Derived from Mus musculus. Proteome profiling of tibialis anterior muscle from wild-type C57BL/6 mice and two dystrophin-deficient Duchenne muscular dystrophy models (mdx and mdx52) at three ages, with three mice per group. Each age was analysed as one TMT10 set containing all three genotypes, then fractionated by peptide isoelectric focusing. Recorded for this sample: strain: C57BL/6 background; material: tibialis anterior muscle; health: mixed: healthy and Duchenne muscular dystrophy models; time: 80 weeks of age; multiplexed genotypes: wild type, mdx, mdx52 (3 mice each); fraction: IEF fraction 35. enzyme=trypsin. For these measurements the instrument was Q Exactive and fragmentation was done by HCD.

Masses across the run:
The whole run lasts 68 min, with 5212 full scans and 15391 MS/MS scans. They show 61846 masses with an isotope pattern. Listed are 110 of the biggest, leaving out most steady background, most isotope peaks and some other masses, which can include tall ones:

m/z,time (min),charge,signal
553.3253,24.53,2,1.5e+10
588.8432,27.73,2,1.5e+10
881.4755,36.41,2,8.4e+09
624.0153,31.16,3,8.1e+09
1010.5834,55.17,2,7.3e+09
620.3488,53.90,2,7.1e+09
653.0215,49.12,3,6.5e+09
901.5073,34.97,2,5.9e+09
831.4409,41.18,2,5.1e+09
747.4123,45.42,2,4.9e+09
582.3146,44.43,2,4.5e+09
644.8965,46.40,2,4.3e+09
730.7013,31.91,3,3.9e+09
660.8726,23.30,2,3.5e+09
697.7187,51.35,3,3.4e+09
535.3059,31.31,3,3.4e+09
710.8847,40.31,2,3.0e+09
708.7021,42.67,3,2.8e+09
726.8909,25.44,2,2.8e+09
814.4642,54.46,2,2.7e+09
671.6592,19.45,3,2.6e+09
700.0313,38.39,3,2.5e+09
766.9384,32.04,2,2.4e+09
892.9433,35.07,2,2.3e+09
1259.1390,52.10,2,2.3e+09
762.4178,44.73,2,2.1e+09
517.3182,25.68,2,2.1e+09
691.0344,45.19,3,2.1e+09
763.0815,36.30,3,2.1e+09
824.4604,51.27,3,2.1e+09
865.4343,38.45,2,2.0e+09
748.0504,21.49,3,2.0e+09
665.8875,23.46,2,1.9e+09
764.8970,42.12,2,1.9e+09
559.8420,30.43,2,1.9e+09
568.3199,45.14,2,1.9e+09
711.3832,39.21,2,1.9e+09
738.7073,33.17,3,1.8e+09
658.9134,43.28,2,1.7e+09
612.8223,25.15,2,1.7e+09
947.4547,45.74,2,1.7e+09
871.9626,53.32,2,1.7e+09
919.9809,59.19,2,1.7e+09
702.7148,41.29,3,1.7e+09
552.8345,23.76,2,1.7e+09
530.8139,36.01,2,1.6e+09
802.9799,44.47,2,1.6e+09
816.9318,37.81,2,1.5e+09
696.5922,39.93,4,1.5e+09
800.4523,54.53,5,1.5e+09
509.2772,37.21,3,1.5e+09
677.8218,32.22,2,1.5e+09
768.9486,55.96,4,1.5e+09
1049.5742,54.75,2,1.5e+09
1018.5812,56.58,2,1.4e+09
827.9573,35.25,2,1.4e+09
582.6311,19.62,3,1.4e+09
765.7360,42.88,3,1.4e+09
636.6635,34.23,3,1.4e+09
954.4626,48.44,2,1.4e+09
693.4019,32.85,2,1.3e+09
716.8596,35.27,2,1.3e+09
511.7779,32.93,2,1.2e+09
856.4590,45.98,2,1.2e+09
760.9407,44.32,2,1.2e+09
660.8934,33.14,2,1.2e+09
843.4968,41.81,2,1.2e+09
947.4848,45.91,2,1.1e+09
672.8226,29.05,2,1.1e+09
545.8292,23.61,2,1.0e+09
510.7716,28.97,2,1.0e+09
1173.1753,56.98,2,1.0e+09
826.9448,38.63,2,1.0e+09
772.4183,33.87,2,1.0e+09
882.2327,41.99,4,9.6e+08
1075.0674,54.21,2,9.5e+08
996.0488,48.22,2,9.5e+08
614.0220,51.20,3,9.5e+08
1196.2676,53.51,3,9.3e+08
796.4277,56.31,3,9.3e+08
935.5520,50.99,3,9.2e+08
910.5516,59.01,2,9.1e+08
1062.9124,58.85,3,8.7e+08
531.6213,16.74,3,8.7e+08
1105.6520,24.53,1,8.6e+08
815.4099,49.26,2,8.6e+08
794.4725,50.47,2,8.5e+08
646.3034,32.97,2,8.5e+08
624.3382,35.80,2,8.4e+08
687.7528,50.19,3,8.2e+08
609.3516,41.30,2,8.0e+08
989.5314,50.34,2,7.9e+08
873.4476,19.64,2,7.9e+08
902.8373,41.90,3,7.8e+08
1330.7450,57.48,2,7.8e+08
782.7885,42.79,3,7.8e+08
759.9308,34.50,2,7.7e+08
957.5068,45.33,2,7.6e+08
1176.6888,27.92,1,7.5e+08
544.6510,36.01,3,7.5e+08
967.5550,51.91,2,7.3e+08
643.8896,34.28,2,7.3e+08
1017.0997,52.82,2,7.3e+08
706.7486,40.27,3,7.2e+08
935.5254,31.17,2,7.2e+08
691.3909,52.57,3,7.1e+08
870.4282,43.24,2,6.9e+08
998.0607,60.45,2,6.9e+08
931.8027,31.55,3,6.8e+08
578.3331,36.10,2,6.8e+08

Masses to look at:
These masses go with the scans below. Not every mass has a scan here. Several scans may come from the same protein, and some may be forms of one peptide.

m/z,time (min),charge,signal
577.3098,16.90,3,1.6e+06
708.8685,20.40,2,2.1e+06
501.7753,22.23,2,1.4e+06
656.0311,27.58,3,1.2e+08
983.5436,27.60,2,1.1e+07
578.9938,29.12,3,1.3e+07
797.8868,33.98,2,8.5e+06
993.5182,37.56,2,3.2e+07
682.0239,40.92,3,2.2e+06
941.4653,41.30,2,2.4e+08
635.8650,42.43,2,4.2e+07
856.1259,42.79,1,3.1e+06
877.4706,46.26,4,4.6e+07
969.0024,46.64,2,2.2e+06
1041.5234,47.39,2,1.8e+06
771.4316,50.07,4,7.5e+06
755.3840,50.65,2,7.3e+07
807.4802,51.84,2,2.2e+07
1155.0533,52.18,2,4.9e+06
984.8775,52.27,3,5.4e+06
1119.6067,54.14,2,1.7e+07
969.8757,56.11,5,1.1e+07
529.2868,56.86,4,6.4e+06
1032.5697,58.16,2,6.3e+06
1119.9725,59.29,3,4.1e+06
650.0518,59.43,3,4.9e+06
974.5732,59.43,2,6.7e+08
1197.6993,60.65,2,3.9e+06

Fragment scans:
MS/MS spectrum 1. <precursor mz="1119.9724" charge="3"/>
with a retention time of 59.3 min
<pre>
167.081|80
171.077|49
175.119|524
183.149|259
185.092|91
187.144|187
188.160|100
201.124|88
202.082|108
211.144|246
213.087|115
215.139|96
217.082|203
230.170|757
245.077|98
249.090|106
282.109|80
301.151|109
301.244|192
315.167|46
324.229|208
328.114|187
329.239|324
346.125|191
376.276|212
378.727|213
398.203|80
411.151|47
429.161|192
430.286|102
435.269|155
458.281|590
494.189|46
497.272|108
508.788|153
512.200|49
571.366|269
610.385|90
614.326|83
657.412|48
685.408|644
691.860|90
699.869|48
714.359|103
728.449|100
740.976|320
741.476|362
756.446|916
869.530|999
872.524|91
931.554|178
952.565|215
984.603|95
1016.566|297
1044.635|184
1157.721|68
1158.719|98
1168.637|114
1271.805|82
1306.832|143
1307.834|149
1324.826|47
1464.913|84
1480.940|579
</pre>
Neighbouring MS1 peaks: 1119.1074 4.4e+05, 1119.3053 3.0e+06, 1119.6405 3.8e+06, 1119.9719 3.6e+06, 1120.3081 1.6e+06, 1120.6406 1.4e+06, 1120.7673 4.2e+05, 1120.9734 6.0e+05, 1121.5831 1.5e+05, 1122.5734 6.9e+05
Best match: (tmt)-VELNALM(ox)TDETISNVPILILGNK(tmt)IDR via the M+2 peak (90%)
From: Small COPII coat GTPase SAR1A (Sar1a, P36536)
Interpreted peaks: 869.530 b6, 756.446 b5, 230.170 tag ion, 685.408 b4, 458.281 b2, 1480.940 y11, 175.119 y1, 741.476 y11^2+i, 329.239 b1, 740.976 y11^2, 1016.566 b7, 571.366 b3, 183.149 int PI-CO, 211.144 int PI, 952.565 b7-CH4SO, 324.229 int PIL, 217.082 int TD, 301.244 a1, 346.125 int TDE, 328.114 int TDE-H2O, 187.144 int TI-CO, 1044.635 y7, 931.554 y6, 1168.637 b9-CH4SO, 301.151 int SNV, 202.082 int SN, 249.090 int M(ox)T, 430.286 a2, 728.449 a5, 245.077 int DE, 1158.719 y8+i, 215.139 int TI, 201.124 int IS, 398.203 int SNVP, 1157.721 y8, 657.412 a4, 315.167 int ISN

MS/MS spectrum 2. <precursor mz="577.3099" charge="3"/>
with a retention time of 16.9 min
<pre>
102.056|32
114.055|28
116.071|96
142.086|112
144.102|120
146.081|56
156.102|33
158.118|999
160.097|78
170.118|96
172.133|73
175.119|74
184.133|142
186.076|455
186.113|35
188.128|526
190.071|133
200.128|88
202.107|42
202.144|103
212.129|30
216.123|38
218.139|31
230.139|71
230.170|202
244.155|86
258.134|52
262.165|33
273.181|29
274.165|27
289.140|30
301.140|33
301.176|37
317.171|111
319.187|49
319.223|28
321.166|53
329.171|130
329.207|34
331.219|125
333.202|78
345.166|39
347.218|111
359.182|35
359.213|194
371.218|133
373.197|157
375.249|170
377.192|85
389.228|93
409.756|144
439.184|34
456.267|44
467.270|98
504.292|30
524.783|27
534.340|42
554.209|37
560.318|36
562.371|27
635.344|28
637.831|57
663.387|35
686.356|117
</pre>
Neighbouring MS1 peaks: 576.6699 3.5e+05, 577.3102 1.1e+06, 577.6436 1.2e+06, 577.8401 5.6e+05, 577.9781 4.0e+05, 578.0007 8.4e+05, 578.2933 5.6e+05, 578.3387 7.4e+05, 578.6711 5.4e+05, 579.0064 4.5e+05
Best match: (tmt)-EPPEDDK(tmt)ASQR (90%)
From: Calsequestrin-1 (Casq1, O09165)
Interpreted peaks: 230.170 tag ion, 359.213 b1, 409.756 y5^2, 331.219 a1, 686.356 y10^2, 467.270 y6^2, 175.119 y1, 637.831 y9^2, 456.267 b2, 102.056 imm. E, 635.344 b7^2, 524.783 y7^2

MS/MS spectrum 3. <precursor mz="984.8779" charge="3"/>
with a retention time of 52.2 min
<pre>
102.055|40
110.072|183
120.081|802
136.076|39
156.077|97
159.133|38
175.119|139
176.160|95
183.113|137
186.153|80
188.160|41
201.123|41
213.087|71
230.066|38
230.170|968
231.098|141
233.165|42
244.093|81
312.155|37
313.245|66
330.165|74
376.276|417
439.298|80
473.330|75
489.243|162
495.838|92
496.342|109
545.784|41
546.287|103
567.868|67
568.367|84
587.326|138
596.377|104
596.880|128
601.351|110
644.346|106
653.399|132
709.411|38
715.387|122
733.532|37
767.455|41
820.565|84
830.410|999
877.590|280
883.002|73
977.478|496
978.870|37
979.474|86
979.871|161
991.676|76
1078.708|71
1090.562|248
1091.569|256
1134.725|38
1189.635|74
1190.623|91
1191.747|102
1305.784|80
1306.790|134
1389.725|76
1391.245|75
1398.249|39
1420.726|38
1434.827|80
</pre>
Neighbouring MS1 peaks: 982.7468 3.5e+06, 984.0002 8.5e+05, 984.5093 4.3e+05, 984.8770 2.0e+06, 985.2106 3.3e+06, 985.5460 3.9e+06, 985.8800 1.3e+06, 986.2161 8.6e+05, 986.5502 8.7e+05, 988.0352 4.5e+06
Best match: (tmt)-EK(succ)GADFLVTEVENGGSLGSK(tmt)K(tmt) (90%)
From: Pyruvate kinase PKM (Pkm, P52480)
Interpreted peaks: 830.410 b5, 230.170 tag ion, 120.081 imm. F, 977.478 b6, 376.276 y1, 877.590 y4, 1091.569 b7+i, 1090.562 b7, 489.243 b6^2, 231.098 int TE, 587.326 b2, 183.113 int VT-H2O, 653.399 y9^2, 596.880 y8^2+i, 715.387 b4, 496.342 y5^2+i, 644.346 b3, 596.377 y8^2, 1191.747 y8, 495.838 y5^2, 820.565 y3, 568.367 y7^2+i, 244.093 int EN, 1305.784 y9, 1434.827 y10, 439.298 y4^2, 330.165 int VTE, 1189.635 b8, 213.087 int TE-H2O, 567.868 y7^2, 545.784 b7^2, 201.123 int VT, 767.455 y11^2, 102.055 imm. E, 1134.725 y7, 709.411 y10-NH3^2, 978.870 p-H2O^3, 312.155 int VTE-H2O, 733.532 y2

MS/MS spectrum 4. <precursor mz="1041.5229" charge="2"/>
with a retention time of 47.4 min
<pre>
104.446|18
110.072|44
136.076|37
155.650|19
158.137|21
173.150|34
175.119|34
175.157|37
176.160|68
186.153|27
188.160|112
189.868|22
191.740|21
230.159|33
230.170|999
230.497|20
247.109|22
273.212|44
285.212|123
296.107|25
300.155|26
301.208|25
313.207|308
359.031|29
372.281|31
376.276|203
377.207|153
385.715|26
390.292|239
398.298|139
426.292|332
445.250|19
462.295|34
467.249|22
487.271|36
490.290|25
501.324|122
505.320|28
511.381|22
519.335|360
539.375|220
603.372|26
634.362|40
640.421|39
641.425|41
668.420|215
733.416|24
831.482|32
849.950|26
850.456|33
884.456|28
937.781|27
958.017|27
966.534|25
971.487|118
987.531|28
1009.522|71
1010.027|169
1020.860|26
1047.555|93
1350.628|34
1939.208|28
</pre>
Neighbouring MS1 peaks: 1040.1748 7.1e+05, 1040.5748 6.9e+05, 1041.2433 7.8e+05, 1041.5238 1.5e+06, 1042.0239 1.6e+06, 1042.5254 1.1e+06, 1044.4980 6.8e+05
Best match: (tmt)-M(ox)LLEYTDSSYDE(me)K(tmt) (90%)
From: Glutathione S-transferase Mu 1 (Gstm1, P10649)
Interpreted peaks: 230.170 tag ion, 519.335 y2, 426.292 b2-CH4SO, 539.375 b3-CH4SO, 668.420 b4-CH4SO, 376.276 y1, 1010.027 p-CH4SO^2+i, 377.207 b1, 501.324 y2-H2O, 971.487 y6, 1047.555 b7-CH4SO, 1009.522 p-CH4SO^2, 634.362 y3, 136.076 imm. Y, 1350.628 y9, 462.295 a2, 831.482 b5-CH4SO, 884.456 y5, 603.372 b3, 490.290 b2

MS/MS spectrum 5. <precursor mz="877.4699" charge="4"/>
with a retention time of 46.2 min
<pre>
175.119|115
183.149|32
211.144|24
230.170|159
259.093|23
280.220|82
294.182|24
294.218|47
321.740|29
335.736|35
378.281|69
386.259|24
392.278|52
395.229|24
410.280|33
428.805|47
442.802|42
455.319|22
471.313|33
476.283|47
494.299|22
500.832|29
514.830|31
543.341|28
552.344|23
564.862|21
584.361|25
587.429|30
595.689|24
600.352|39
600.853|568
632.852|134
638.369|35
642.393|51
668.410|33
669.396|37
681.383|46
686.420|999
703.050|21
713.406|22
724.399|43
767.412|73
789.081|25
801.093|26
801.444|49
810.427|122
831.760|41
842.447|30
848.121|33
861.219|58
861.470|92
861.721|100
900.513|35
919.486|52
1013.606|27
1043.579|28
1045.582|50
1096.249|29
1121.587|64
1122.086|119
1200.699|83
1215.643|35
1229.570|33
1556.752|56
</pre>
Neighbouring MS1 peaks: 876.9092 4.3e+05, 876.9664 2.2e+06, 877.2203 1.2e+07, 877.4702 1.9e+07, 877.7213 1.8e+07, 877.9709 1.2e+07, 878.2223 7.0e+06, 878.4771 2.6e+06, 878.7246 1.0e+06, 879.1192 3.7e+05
Best match: (tmt)-K(tmt)M(ox)LTGSGDPK(tmt)EEEEEELVDPLTTVR via the M+1 peak (90%)
From: Cytochrome b-c1 complex subunit 6, mitochondrial (Uqcrh, P99028)
Interpreted peaks: 686.420 y6, 230.170 tag ion, 632.852 b8^2, 1122.086 y17^2+i, 175.119 y1, 861.721 p-CH4SO^4+2i, 861.470 p-CH4SO^4+i, 1200.699 b8-CH4SO, 1121.587 y17^2, 861.219 p-CH4SO^4, 801.444 y7, 294.218 b1^2, 476.283 y4, 681.383 b9^2, 831.760 b16^3, 669.396 y6-NH3, 900.513 y8, 668.410 y6-H2O, 587.429 b1, 842.447 int PK(tmt)EEE, 1013.606 y9, 584.361 int PK(tmt)E, 713.406 int PK(tmt)EE

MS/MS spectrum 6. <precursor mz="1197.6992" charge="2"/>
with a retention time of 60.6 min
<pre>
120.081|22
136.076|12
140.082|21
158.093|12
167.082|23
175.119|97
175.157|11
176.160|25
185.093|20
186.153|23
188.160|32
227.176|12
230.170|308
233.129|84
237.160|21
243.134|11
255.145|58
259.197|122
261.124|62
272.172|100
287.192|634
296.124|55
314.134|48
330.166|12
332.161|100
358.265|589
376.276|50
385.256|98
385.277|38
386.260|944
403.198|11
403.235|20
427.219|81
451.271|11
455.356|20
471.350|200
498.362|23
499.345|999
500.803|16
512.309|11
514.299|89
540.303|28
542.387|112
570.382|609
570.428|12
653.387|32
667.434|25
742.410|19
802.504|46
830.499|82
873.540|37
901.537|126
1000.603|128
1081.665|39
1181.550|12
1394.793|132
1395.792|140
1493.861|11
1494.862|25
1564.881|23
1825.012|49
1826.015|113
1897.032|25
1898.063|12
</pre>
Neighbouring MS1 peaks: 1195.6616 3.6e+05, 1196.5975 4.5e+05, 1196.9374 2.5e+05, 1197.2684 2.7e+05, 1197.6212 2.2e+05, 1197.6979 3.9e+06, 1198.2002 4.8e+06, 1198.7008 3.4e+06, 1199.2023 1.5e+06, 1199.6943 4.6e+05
Best match: (tmt)-GVLAPYAVPSELLLVEEIPR (99%)
From: Malonate--CoA ligase ACSF3, mitochondrial (Acsf3, Q3URE1)
Interpreted peaks: 499.345 b3, 386.260 b2, 287.192 b1, 570.382 b4, 358.265 a2, 230.170 tag ion, 471.350 a3, 1395.792 y12+i, 1394.793 y12, 1000.603 b8, 901.537 b7, 259.197 a1, 542.387 a4, 272.172 y2, 332.161 int APY, 385.256 y3, 175.119 y1, 514.299 y4, 233.129 int PY-CO, 830.499 b6, 427.219 int PSEL, 261.124 int PY, 255.145 y2-NH3, 296.124 int PSE-H2O, 1825.012 y16, 314.134 int PSE, 802.504 a6, 1081.665 y9, 873.540 a7, 653.387 int PSELLL, 540.303 int PSELL, 667.434 b5, 167.082 int PS-H2O, 185.093 int PS, 742.410 y6, 136.076 imm. Y, 330.166 int SEL, 227.176 int LL, 158.093 y1-NH3, 403.198 int APYA, 1493.861 y13, 243.134 int EL

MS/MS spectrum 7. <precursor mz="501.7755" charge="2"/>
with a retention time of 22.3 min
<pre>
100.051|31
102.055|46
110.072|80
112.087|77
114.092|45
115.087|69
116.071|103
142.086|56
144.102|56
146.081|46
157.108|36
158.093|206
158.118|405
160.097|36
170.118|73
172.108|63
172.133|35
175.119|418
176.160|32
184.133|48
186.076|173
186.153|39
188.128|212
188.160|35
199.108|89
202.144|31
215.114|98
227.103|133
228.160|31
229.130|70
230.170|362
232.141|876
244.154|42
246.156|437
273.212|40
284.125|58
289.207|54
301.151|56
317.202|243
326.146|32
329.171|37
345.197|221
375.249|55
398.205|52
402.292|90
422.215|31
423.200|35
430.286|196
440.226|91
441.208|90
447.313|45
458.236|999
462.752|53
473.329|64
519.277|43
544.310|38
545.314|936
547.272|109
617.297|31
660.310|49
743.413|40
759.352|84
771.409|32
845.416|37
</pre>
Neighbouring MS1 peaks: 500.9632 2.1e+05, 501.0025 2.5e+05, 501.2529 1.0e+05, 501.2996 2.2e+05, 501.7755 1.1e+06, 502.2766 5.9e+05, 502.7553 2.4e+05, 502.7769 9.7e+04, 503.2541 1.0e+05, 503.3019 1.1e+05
Best match: (tmt)-SLDPEGR (90%)
From: TBC1 domain family member 15 (Tbc1d15, Q9CXF4)
Interpreted peaks: 458.236 y4, 545.314 b3, 232.141 y2, 175.119 y1, 230.170 tag ion, 317.202 b1, 158.093 y1-NH3, 430.286 b2, 227.103 int PE, 215.114 y2-NH3, 440.226 y4-H2O, 441.208 y4-NH3, 402.292 a2, 199.108 int PE-CO, 112.087 imm. R-NH3, 284.125 int PEG, 289.207 a1, 102.055 imm. E, 743.413 a5, 157.108 y1-H2O, 771.409 b5

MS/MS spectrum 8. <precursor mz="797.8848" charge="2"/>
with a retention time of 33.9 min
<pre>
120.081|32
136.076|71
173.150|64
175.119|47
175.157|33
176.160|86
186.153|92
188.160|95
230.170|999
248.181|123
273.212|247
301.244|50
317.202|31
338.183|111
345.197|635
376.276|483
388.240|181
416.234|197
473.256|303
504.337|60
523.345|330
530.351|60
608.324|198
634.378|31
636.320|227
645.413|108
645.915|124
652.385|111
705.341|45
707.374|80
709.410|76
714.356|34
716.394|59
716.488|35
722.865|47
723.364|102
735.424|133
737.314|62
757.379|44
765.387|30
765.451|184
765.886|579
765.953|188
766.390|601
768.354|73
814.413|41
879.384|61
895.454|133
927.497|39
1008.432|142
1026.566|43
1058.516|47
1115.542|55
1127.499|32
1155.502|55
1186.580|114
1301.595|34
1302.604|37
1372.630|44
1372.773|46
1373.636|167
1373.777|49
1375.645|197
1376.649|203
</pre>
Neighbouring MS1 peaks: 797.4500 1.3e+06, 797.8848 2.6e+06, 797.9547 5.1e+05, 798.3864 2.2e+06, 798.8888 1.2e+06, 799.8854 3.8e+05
Best match: (tmt)-DAGYC(cam)M(ox)EFK(tmt) (85%)
From: Somatomedin-B and thrombospondin type-1 domain-containing protein (Sbspon, Q3UPR9)
Interpreted peaks: 230.170 tag ion, 345.197 b1, 766.390 p-CH4SO^2+i, 765.886 p-CH4SO^2, 376.276 y1, 523.345 y2, 473.256 b3, 636.320 b4, 608.324 a4, 416.234 b2, 388.240 a2, 1008.432 b7-CH4SO, 735.424 y4-CH4SO, 895.454 y5-CH4SO, 1186.580 y8-CH4SO, 652.385 y3, 136.076 imm. Y, 879.384 b6-CH4SO, 1115.542 y7-CH4SO, 1155.502 b8-CH4SO, 1058.516 y6-CH4SO, 120.081 imm. F, 634.378 y3-H2O, 317.202 a1

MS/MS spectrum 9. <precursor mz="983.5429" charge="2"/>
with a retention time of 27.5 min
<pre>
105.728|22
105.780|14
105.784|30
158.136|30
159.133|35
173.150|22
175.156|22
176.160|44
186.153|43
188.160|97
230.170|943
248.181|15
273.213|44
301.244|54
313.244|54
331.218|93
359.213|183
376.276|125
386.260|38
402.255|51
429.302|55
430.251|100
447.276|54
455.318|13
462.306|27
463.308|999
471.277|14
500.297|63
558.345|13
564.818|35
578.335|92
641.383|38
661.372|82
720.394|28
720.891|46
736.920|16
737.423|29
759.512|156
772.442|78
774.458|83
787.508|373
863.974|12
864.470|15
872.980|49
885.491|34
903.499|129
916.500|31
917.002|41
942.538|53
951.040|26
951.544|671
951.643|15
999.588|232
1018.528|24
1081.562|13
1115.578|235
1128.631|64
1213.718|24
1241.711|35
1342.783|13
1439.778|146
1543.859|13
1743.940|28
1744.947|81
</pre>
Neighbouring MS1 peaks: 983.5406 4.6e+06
Best match: (tmt)-EAK(tmt)PDELM(ox)DSK(tmt) (98%)
From: Vesicle-associated membrane protein-associated protein A (Vapa, Q9WV55)
Interpreted peaks: 463.308 y2, 230.170 tag ion, 951.544 p-CH4SO^2, 787.508 b3, 1115.578 y8-CH4SO, 999.588 b5, 359.213 b1, 759.512 a3, 1439.778 b9-CH4SO, 903.499 y6-CH4SO, 376.276 y1, 430.251 b2, 331.218 a1, 578.335 y3, 774.458 y5-CH4SO, 661.372 y4-CH4SO, 1128.631 b6, 500.297 b5^2, 429.302 int AK(tmt), 402.255 a2, 641.383 int AK(tmt)PD, 1241.711 b7, 564.818 b6^2, 1213.718 a7, 1018.528 y7-CH4SO, 455.318 int K(tmt)P

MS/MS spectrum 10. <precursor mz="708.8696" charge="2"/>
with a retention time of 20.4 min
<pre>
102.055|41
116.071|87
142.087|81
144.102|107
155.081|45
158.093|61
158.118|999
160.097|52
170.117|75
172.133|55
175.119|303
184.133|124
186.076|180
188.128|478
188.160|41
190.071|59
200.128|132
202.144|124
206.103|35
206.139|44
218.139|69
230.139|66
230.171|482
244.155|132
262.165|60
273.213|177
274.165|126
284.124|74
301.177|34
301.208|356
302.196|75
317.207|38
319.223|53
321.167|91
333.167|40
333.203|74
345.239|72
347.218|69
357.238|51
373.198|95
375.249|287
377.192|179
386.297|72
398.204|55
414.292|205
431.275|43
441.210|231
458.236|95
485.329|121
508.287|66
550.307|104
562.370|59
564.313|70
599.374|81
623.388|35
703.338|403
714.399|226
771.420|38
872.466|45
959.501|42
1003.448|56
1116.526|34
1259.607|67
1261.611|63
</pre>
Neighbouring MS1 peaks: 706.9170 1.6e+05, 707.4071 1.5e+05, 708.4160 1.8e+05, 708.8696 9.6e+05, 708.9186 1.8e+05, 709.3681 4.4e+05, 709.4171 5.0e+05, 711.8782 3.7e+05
Best match: (tmt)-ALANDGTSPGER (99%)
From: SH2B adapter protein 1 (Sh2b1, Q91ZM2)
Interpreted peaks: 230.171 tag ion, 703.338 y7, 301.208 b1, 175.119 y1, 441.210 y4-NH3, 714.399 b5, 414.292 b2, 273.213 a1, 485.329 b3, 458.236 y4, 599.374 b4, 284.124 int PGE, 386.297 a2, 158.093 y1-NH3, 1003.448 y10, 872.466 b7, 959.501 b8, 102.055 imm. E, 771.420 b6, 1116.526 y11

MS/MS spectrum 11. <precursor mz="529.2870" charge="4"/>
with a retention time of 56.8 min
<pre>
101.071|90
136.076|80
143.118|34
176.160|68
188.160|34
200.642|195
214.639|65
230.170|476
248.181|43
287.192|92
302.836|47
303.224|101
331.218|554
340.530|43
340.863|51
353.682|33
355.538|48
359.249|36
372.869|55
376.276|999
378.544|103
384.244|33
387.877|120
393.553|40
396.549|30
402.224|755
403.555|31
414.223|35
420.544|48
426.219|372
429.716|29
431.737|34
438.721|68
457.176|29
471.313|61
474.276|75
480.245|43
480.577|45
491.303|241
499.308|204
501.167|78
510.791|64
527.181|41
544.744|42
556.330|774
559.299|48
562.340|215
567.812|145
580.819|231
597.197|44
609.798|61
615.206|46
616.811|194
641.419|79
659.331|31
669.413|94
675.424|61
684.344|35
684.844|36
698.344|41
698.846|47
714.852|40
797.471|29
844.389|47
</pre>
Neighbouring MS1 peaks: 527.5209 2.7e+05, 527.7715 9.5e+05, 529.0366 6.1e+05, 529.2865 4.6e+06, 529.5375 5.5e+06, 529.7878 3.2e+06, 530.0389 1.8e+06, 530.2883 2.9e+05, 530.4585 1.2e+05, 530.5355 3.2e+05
Best match: (tmt)-TPAGLQVLNDYLADK(tmt), carrying a calcium ion in place of two protons (+37.947 Da) at an undetermined site (90%)
From: Elongation factor 1-beta (Eef1b, O70251)
Interpreted peaks: 376.276 y1, 556.330 b4, 331.218 b1, 230.170 tag ion, 491.303 y2, 562.340 y3, 499.308 b3, 303.224 a1, 669.413 b5, 101.071 imm. Q, 136.076 imm. Y, 641.419 a5, 501.167 int D(ca)YLA, 474.276 y2-NH3, 675.424 y4, 609.798 y8^2, 471.313 a3, 544.744 y7-NH3^2, 714.852 y10-NH3^2, 359.249 y1-NH3, 659.331 y9^2, 797.471 b6

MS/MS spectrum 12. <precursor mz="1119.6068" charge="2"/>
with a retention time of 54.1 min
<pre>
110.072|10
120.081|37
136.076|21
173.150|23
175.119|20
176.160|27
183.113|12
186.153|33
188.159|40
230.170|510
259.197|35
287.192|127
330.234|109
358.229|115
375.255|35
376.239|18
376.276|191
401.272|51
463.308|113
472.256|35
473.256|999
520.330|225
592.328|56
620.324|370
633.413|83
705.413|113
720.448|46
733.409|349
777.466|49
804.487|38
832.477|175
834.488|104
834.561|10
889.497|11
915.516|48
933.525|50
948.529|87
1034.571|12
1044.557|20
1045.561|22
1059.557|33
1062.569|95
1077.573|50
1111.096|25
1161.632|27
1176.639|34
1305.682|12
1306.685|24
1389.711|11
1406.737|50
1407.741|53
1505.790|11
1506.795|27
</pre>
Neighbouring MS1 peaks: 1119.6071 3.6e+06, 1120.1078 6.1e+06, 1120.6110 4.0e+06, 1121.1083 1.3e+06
Best match: (tmt)-GADFLVTEVENGGSLGSK(tmt) (99%)
From: Pyruvate kinase PKM (Pkm, P52480)
Interpreted peaks: 473.256 b3, 230.170 tag ion, 620.324 b4, 733.409 b5, 520.330 y3, 376.276 y1, 832.477 b6, 287.192 b1, 358.229 b2, 705.413 a5, 463.308 y2, 330.234 a2, 834.488 y7, 1062.569 b8, 948.529 y8, 633.413 y4, 592.328 a4, 1407.741 y12+i, 933.525 b7, 1406.737 y12, 1077.573 y9, 777.466 y6, 915.516 b7-H2O, 720.448 y5, 804.487 a6, 120.081 imm. F, 259.197 a1, 1176.639 y10, 1059.557 y9-H2O, 1161.632 b9, 1111.096 p-NH3^2, 1045.561 b8-H2O+i, 1044.557 b8-H2O, 1305.682 y11, 1034.571 a8, 1505.790 y13, 1389.711 y12-NH3

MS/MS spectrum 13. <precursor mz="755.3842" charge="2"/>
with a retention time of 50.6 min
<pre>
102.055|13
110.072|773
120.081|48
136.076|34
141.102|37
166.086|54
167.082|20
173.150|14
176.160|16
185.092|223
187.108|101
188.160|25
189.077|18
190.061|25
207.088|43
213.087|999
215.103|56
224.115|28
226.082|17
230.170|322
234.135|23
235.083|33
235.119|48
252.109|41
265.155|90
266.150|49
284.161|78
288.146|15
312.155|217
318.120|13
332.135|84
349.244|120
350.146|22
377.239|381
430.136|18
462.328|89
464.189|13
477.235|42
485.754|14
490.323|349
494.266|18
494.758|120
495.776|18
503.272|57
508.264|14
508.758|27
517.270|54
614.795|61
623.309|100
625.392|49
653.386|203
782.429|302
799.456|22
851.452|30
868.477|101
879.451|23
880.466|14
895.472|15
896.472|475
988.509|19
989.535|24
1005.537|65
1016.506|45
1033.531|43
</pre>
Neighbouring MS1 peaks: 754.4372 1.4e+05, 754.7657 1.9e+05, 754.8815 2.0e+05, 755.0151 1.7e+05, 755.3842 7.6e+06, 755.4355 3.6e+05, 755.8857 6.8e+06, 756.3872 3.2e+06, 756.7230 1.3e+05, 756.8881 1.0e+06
Best match: (tmt)-FIYENHPDVF (99%)
From: Myozenin-1 (Myoz1, Q9JK37)
Interpreted peaks: 213.087 int PD, 110.072 imm. H, 896.472 b5, 377.239 b1, 490.323 b2, 230.170 tag ion, 782.429 b4, 185.092 int PD-CO, 312.155 int PDV, 653.386 b3, 349.244 a1, 868.477 a5, 187.108 int DV-CO, 623.309 b8^2, 265.155 y2, 462.328 a2, 1005.537 a6, 614.795 b8-NH3^2, 215.103 int DV, 166.086 y1, 517.270 b6^2, 625.392 a3, 120.081 imm. F, 235.119 int HP, 1016.506 b6-NH3, 1033.531 b6, 477.235 y4, 252.109 int NH, 136.076 imm. Y, 224.115 int NH-CO, 508.758 b6-NH3^2, 879.451 b5-NH3, 350.146 int HPD, 508.264 b6-H2O^2, 102.055 imm. E, 464.189 int NHPD

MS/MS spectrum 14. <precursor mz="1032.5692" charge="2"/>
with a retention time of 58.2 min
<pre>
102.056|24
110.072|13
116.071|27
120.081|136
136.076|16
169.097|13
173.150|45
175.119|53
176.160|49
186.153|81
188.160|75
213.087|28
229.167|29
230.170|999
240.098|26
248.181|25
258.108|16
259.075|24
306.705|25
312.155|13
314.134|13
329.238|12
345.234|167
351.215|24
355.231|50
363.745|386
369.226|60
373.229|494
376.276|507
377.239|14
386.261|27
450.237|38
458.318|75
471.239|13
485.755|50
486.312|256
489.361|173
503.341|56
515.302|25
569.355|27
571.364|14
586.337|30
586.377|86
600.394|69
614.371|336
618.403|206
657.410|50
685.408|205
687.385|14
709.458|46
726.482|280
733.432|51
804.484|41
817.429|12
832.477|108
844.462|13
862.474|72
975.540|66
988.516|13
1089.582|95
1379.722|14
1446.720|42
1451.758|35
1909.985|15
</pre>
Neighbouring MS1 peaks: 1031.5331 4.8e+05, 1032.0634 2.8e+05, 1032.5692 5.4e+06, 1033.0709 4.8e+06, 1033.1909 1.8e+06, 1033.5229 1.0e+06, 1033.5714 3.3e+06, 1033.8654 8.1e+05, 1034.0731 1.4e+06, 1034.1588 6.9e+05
Best match: (tmt)-E(me)LQAFE(me)NIEDEIK(tmt) (90%)
From: Calsequestrin-1 (Casq1, O09165)
Interpreted peaks: 230.170 tag ion, 376.276 y1, 373.229 b1, 614.371 b3, 486.312 b2, 618.403 y3, 685.408 b4, 489.361 y2, 345.234 a1, 120.081 imm. F, 832.477 b5, 1089.582 b7, 586.377 a3, 458.318 a2, 862.474 y5, 600.394 y3-H2O, 975.540 b6, 733.432 y4, 657.410 a4, 1446.720 b10, 804.484 a5, 240.098 int E(me)N-H2O, 102.056 imm. E, 258.108 int E(me)N, 1379.722 y9, 844.462 y5-H2O

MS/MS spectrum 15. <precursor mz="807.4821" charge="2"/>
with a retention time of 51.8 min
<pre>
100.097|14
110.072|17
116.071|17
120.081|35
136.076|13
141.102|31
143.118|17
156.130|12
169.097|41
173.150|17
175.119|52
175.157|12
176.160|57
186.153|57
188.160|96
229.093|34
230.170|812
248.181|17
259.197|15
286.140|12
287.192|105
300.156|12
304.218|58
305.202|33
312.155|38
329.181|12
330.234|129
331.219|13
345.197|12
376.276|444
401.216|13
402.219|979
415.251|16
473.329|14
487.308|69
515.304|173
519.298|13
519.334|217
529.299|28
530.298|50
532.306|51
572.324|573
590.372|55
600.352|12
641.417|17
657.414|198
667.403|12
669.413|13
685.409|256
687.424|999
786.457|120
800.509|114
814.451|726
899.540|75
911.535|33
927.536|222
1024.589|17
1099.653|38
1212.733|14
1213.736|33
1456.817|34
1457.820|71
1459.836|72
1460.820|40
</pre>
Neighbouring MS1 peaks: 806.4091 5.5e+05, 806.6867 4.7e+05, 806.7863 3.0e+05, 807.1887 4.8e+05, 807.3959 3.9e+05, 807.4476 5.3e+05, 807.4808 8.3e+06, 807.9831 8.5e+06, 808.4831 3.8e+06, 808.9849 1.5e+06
Best match: unassigned

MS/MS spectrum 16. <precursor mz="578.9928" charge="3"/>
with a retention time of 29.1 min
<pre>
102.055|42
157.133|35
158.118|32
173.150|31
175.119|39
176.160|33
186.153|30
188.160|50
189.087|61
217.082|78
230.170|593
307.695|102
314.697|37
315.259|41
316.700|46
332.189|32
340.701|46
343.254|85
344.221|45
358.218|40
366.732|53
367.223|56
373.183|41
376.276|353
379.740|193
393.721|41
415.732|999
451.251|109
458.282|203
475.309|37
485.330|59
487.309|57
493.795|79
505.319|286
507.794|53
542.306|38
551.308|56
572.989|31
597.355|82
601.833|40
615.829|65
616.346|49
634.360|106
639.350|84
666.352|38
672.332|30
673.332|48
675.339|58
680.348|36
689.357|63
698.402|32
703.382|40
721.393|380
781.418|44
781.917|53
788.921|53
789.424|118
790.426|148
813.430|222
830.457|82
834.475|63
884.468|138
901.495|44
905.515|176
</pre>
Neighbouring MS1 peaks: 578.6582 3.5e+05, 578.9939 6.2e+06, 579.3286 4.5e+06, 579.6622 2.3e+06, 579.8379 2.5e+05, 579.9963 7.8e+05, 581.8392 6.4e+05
Best match: (tmt)-IDRTDAISEEK(tmt) (99%)
From: Small COPII coat GTPase SAR1A (Sar1a, P36536)
Interpreted peaks: 415.732 b5^2, 230.170 tag ion, 721.393 y4, 376.276 y1, 505.319 y2, 813.430 b5-NH3, 458.282 b2, 905.515 y6, 884.468 b6-NH3, 451.251 b6^2, 634.360 y3, 307.695 b3^2, 343.254 b1, 639.350 y9^2, 830.457 b5, 597.355 b3-NH3, 217.082 int TD, 615.829 b9^2, 834.475 y5, 189.087 int TD-CO, 487.309 y2-H2O, 551.308 b8^2, 507.794 b7^2, 616.346 y3-H2O, 901.495 b6, 102.055 imm. E, 315.259 a1, 373.183 int DRT, 703.382 y4-H2O, 358.218 b4^2, 542.306 b8-H2O^2, 680.348 b10^2, 698.402 b4-NH3, 572.989 p-H2O^3

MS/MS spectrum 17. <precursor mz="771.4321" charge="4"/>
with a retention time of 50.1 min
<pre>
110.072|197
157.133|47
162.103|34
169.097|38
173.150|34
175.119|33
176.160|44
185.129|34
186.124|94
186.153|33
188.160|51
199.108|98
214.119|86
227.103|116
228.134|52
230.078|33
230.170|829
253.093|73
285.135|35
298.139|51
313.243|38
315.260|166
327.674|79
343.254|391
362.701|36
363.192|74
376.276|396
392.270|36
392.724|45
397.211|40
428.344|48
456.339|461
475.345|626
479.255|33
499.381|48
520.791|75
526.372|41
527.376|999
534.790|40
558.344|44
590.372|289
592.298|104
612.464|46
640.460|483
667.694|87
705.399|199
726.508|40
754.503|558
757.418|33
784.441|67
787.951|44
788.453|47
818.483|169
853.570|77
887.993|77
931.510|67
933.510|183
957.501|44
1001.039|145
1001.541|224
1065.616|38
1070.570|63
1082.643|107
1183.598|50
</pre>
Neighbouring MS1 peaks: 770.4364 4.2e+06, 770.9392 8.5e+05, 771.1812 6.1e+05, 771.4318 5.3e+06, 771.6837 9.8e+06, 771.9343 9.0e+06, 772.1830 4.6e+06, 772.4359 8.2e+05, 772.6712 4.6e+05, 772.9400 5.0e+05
Best match: (tmt)-IIAINVNDPEAEK(tmt)FHDIDDVK(tmt) (99%)
From: Inorganic pyrophosphatase 2, mitochondrial (Ppa2, Q91VM9)
Interpreted peaks: 527.376 b3, 230.170 tag ion, 475.345 y2, 754.503 b5, 640.460 b4, 456.339 b2, 376.276 y1, 343.254 b1, 590.372 y3, 1001.541 y13^2+i, 705.399 y4, 110.072 imm. H, 933.510 y6, 818.483 y5, 315.260 a1, 1001.039 y13^2, 227.103 int PE, 1082.643 b8, 199.108 int PE-CO, 186.124 int NV-CO, 667.694 y13^3, 214.119 int NV, 887.993 y11^2, 853.570 b6, 253.093 int HD, 784.441 int PEAEK(tmt), 931.510 int PEAEK(tmt)F, 1070.570 y7, 228.134 int IN, 298.139 int PEA, 428.344 a2, 499.381 a3, 157.133 int IA-CO, 788.453 y9^2+i, 612.464 a4, 558.344 int AEK(tmt), 787.951 y9^2, 726.508 a5, 1065.616 b8-NH3, 285.135 int FH, 185.129 int IA, 757.418 int K(tmt)FHD, 230.078 int ND

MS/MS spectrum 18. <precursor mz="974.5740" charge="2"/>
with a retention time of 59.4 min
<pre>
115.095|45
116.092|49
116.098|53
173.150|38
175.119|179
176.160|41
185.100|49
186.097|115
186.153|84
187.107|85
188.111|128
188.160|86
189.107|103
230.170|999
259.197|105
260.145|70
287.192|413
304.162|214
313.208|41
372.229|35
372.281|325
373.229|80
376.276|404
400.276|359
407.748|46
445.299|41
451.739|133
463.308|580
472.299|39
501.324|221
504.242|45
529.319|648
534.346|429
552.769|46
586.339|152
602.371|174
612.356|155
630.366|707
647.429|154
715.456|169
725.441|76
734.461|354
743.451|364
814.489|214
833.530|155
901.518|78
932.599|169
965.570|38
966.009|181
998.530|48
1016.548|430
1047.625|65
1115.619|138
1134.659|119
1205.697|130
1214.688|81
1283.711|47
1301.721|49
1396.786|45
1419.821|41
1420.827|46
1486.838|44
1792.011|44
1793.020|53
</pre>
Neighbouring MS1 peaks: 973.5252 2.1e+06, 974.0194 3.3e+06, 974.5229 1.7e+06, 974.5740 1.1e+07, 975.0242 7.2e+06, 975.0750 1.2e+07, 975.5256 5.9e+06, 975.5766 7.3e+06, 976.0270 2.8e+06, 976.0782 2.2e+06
Best match: (tmt)-GLETIASDVVSLASK(tmt) (99%)
From: Dihydrolipoyllysine-residue acetyltransferase component of pyruvate dehydrogenase complex, mitochondrial (Dlat, Q8BMF4)
Interpreted peaks: 230.170 tag ion, 630.366 b4, 529.319 b3, 463.308 y2, 1016.548 b8, 534.346 y3, 287.192 b1, 376.276 y1, 743.451 b5, 400.276 b2, 734.461 y5, 372.281 a2, 501.324 a3, 814.489 b6, 602.371 a4, 932.599 y7, 715.456 a5, 612.356 b4-H2O, 833.530 y6, 647.429 y4, 1115.619 b9, 1205.697 y10, 1134.659 y9, 259.197 a1, 187.107 int VS, 1214.688 b10, 901.518 b7, 725.441 b5-H2O, 1047.625 y8, 1301.721 b11, 998.530 b8-H2O, 1283.711 b11-H2O, 1420.827 y12+i, 1396.786 b12-H2O, 1419.821 y12, 445.299 y2-H2O, 965.570 p-H2O^2

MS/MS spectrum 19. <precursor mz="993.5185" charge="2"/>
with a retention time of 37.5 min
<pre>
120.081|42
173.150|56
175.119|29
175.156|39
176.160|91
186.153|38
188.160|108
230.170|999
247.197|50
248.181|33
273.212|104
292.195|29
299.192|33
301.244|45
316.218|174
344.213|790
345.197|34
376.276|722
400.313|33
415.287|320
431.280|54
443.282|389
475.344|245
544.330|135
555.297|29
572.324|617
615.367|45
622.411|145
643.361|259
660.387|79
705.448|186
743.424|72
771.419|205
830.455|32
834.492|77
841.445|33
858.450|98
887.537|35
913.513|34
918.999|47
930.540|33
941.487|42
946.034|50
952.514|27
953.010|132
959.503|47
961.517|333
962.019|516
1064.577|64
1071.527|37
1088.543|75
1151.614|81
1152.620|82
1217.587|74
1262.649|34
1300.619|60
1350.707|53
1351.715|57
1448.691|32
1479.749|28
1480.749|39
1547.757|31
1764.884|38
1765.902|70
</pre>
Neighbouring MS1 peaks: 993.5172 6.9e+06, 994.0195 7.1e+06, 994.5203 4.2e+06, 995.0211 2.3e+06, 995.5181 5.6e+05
Best match: (tmt)-NVEAQSTEEM(ox)FVK(tmt) (99%)
From: Leukocyte surface antigen CD47 (Cd47, Q61735)
Interpreted peaks: 230.170 tag ion, 344.213 b1, 376.276 y1, 572.324 b3, 962.019 p-CH4SO^2+i, 443.282 b2, 961.517 p-CH4SO^2, 415.287 a2, 643.361 b4, 475.344 y2, 771.419 b5, 705.448 y4-CH4SO, 316.218 a1, 622.411 y3, 544.330 a3, 858.450 b6, 1152.620 y8-CH4SO+i, 1151.614 y8-CH4SO, 834.492 y5-CH4SO, 1088.543 b8, 1217.587 b9, 743.424 a5, 1064.577 y7-CH4SO, 1300.619 b10-CH4SO, 1351.715 y10-CH4SO+i, 1350.707 y10-CH4SO, 959.503 b7, 615.367 a4, 120.081 imm. F, 941.487 b7-H2O, 1480.749 y11-CH4SO+i, 830.455 a6, 555.297 b3-NH3, 1479.749 y11-CH4SO

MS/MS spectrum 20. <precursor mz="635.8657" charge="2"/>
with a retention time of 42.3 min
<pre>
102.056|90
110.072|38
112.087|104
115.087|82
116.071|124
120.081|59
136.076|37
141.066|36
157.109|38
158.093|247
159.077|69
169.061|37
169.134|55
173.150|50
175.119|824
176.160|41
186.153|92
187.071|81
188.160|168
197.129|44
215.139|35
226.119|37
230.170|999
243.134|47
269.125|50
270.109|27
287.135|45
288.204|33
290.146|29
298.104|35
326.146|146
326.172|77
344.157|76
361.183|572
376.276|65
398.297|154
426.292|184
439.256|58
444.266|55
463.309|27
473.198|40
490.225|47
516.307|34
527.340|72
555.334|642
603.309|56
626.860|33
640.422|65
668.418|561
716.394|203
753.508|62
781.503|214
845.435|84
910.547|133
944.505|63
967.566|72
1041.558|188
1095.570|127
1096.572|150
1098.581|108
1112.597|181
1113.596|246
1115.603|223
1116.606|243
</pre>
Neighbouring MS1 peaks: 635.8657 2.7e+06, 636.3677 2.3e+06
Best match: (tmt)-PVELIEGER (99%)
From: Calsequestrin-1 (Casq1, O09165)
Interpreted peaks: 230.170 tag ion, 175.119 y1, 555.334 b3, 361.183 y3, 668.418 b4, 158.093 y1-NH3, 781.503 b5, 716.394 y6, 426.292 b2, 398.297 a2, 910.547 b6, 112.087 imm. R-NH3, 102.056 imm. E, 845.435 y7, 187.071 int EG, 344.157 y3-NH3, 527.340 a3, 967.566 b7, 159.077 int EG-CO, 640.422 a4, 944.505 y8, 753.508 a5, 603.309 y5, 243.134 int EL, 490.225 y4, 287.135 y2-NH3, 473.198 y4-NH3, 157.109 y1-H2O, 169.061 int EG-H2O, 215.139 int EL-CO, 626.860 p-H2O^2

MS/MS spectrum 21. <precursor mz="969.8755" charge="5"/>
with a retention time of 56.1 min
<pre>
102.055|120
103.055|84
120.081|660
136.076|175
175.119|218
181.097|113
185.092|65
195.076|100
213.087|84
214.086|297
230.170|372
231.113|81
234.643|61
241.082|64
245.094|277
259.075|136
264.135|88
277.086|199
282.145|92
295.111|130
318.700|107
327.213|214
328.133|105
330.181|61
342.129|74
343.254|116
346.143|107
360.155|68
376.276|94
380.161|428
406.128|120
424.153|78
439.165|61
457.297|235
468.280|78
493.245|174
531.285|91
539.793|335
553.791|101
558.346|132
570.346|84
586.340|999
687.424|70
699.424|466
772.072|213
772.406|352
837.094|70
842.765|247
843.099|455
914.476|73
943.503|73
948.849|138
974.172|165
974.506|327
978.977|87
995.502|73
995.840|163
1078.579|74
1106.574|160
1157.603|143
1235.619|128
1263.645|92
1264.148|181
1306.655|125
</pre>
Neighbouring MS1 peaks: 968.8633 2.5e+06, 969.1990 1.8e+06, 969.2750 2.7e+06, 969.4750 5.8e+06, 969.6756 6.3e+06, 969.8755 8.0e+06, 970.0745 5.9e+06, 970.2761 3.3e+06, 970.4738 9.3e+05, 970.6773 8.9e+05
Best match: (tmt)-LNEIDFYEAFMEEPM(ox)TIPDK(tmt)PNSEEEIVSFVEEHRR via the M+1 peak (45%); alternatively (tmt)-LNEIDFYEAFM(ox)EEPMTIPDK(tmt)PNSEEEIVSFVEEHRR via the M+1 peak (40%); alternatively (tmt)-LNEIDFYEAFMEEP(ox)MTIPDK(tmt)PNSEEEIVSFVEEHRR via the M+1 peak (5%)
These differ only in where the modification sits.
From: Calsequestrin-1 (Casq1, O09165)
Interpreted peaks (best match): 586.340 b3, 120.081 imm. F, 699.424 b4, 843.099 y19^3+i, 230.170 tag ion, 772.406 y17^3+i, 245.094 int PM(ox), 842.765 y19^3, 457.297 b2, 175.119 y1, 772.072 y17^3, 1264.148 y19^2+i, 136.076 imm. Y, 995.840 y23^3+i, 1106.574 b7-H2O, 1157.603 y17^2, 558.346 a3, 1235.619 b8-H2O, 1306.655 b9-H2O, 102.055 imm. E, 343.254 b1, 346.143 int PM(ox)T, 328.133 int PM(ox)T-H2O, 1263.645 y19^2, 978.977 y16^2, 213.087 int PD, 570.346 int PDK(tmt), 468.280 y3, 943.503 b6-H2O, 995.502 y23^3, 185.092 int PD-CO, 234.643 y3^2

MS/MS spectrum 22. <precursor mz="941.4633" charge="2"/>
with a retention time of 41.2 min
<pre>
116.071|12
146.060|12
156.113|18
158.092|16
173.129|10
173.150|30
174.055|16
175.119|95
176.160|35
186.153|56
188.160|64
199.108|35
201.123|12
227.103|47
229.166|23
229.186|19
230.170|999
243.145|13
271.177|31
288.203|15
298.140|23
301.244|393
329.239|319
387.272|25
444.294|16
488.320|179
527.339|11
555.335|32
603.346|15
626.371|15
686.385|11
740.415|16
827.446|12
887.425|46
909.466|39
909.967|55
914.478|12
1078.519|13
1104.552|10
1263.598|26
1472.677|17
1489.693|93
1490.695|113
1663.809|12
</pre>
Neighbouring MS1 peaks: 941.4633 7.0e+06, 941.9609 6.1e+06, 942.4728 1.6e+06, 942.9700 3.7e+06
Best match: (tmt)-VPEANSSW(diox)M(ox)DTVIR (90%)
From: Dihydrolipoyllysine-residue acetyltransferase component of pyruvate dehydrogenase complex, mitochondrial (Dlat, Q8BMF4)
Interpreted peaks: 230.170 tag ion, 301.244 a1, 329.239 b1, 488.320 y4, 1490.695 y13-CH4SO+i, 175.119 y1, 1489.693 y13-CH4SO, 909.967 p-CH4SO^2+i, 909.466 p-CH4SO^2, 555.335 b3, 271.177 y2-NH3, 1263.598 y11-CH4SO, 387.272 y3, 298.140 int PEA, 740.415 b5, 158.092 y1-NH3, 288.203 y2, 603.346 y5, 626.371 b4, 1078.519 y9-CH4SO, 827.446 b6, 914.478 b7, 686.385 y6-CH4SO, 527.339 a3

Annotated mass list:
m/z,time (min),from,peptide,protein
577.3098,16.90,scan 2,(tmt)-EPPEDDK(tmt)ASQR,Casq1
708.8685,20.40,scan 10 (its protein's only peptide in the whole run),(tmt)-ALANDGTSPGER,Sh2b1 (rests on one peptide)
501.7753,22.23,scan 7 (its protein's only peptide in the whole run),(tmt)-SLDPEGR,Tbc1d15 (rests on one peptide)
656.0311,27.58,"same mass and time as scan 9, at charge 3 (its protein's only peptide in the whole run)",(tmt)-EAK(tmt)PDELM(ox)DSK(tmt),Vapa (rests on one peptide)
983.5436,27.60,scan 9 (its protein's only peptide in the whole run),(tmt)-EAK(tmt)PDELM(ox)DSK(tmt),Vapa (rests on one peptide)
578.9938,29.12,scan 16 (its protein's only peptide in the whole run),(tmt)-IDRTDAISEEK(tmt),Sar1a (rests on one peptide)
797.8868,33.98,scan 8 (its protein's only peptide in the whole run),(tmt)-DAGYC(cam)M(ox)EFK(tmt),Sbspon (rests on one peptide)
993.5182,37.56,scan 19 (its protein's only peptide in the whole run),(tmt)-NVEAQSTEEM(ox)FVK(tmt),Cd47 (rests on one peptide)
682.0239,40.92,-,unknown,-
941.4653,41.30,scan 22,(tmt)-VPEANSSW(diox)M(ox)DTVIR,Dlat
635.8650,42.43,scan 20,(tmt)-PVELIEGER,Casq1
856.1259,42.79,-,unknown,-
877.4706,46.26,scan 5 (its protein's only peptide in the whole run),(tmt)-K(tmt)M(ox)LTGSGDPK(tmt)EEEEEELVDPLTTVR via the M+1 peak,Uqcrh (rests on one peptide)
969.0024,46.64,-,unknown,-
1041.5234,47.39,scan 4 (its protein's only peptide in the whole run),(tmt)-M(ox)LLEYTDSSYDE(me)K(tmt),Gstm1 (rests on one peptide)
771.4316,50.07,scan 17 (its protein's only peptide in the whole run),(tmt)-IIAINVNDPEAEK(tmt)FHDIDDVK(tmt),Ppa2 (rests on one peptide)
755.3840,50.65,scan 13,(tmt)-FIYENHPDVF,Myoz1
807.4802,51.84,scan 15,unknown,-
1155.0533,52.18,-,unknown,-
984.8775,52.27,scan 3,(tmt)-EK(succ)GADFLVTEVENGGSLGSK(tmt)K(tmt),Pkm
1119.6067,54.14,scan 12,(tmt)-GADFLVTEVENGGSLGSK(tmt),Pkm
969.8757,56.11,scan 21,(tmt)-LNEIDFYEAFMEEPM(ox)TIPDK(tmt)PNSEEEIVSFVEEHRR via the M+1 peak (site uncertain),Casq1
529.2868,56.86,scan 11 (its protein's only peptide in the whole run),"(tmt)-TPAGLQVLNDYLADK(tmt) plus a calcium ion in place of two protons (+37.947 Da), site not determined",Eef1b (rests on one peptide)
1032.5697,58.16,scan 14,(tmt)-E(me)LQAFE(me)NIEDEIK(tmt),Casq1
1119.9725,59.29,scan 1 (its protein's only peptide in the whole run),(tmt)-VELNALM(ox)TDETISNVPILILGNK(tmt)IDR via the M+2 peak,Sar1a (rests on one peptide)
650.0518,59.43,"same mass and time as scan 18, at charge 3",(tmt)-GLETIASDVVSLASK(tmt),Dlat
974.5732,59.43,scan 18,(tmt)-GLETIASDVVSLASK(tmt),Dlat
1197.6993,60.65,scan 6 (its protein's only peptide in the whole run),(tmt)-GVLAPYAVPSELLLVEEIPR,Acsf3 (rests on one peptide)

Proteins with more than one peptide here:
- Scans 1 and 16: 2 peptides of Small COPII coat GTPase SAR1A (Sar1a, P36536). These scans cover residues 113-146 of its 198 residues.
- Scans 2, 14, 20 and 21: 4 peptides of Calsequestrin-1 (Casq1, O09165). These scans cover residues 73-83, 160-181 and 226-261 of its 405 residues.
- Scans 3 and 12: 2 peptides of Pyruvate kinase PKM (Pkm, P52480). These scans cover residues 187-207 of its 531 residues.
- Scans 18 and 22: 2 peptides of Dihydrolipoyllysine-residue acetyltransferase component of pyruvate dehydrogenase complex, mitochondrial (Dlat, Q8BMF4). These scans cover residues 486-499 and 528-542 of its 642 residues.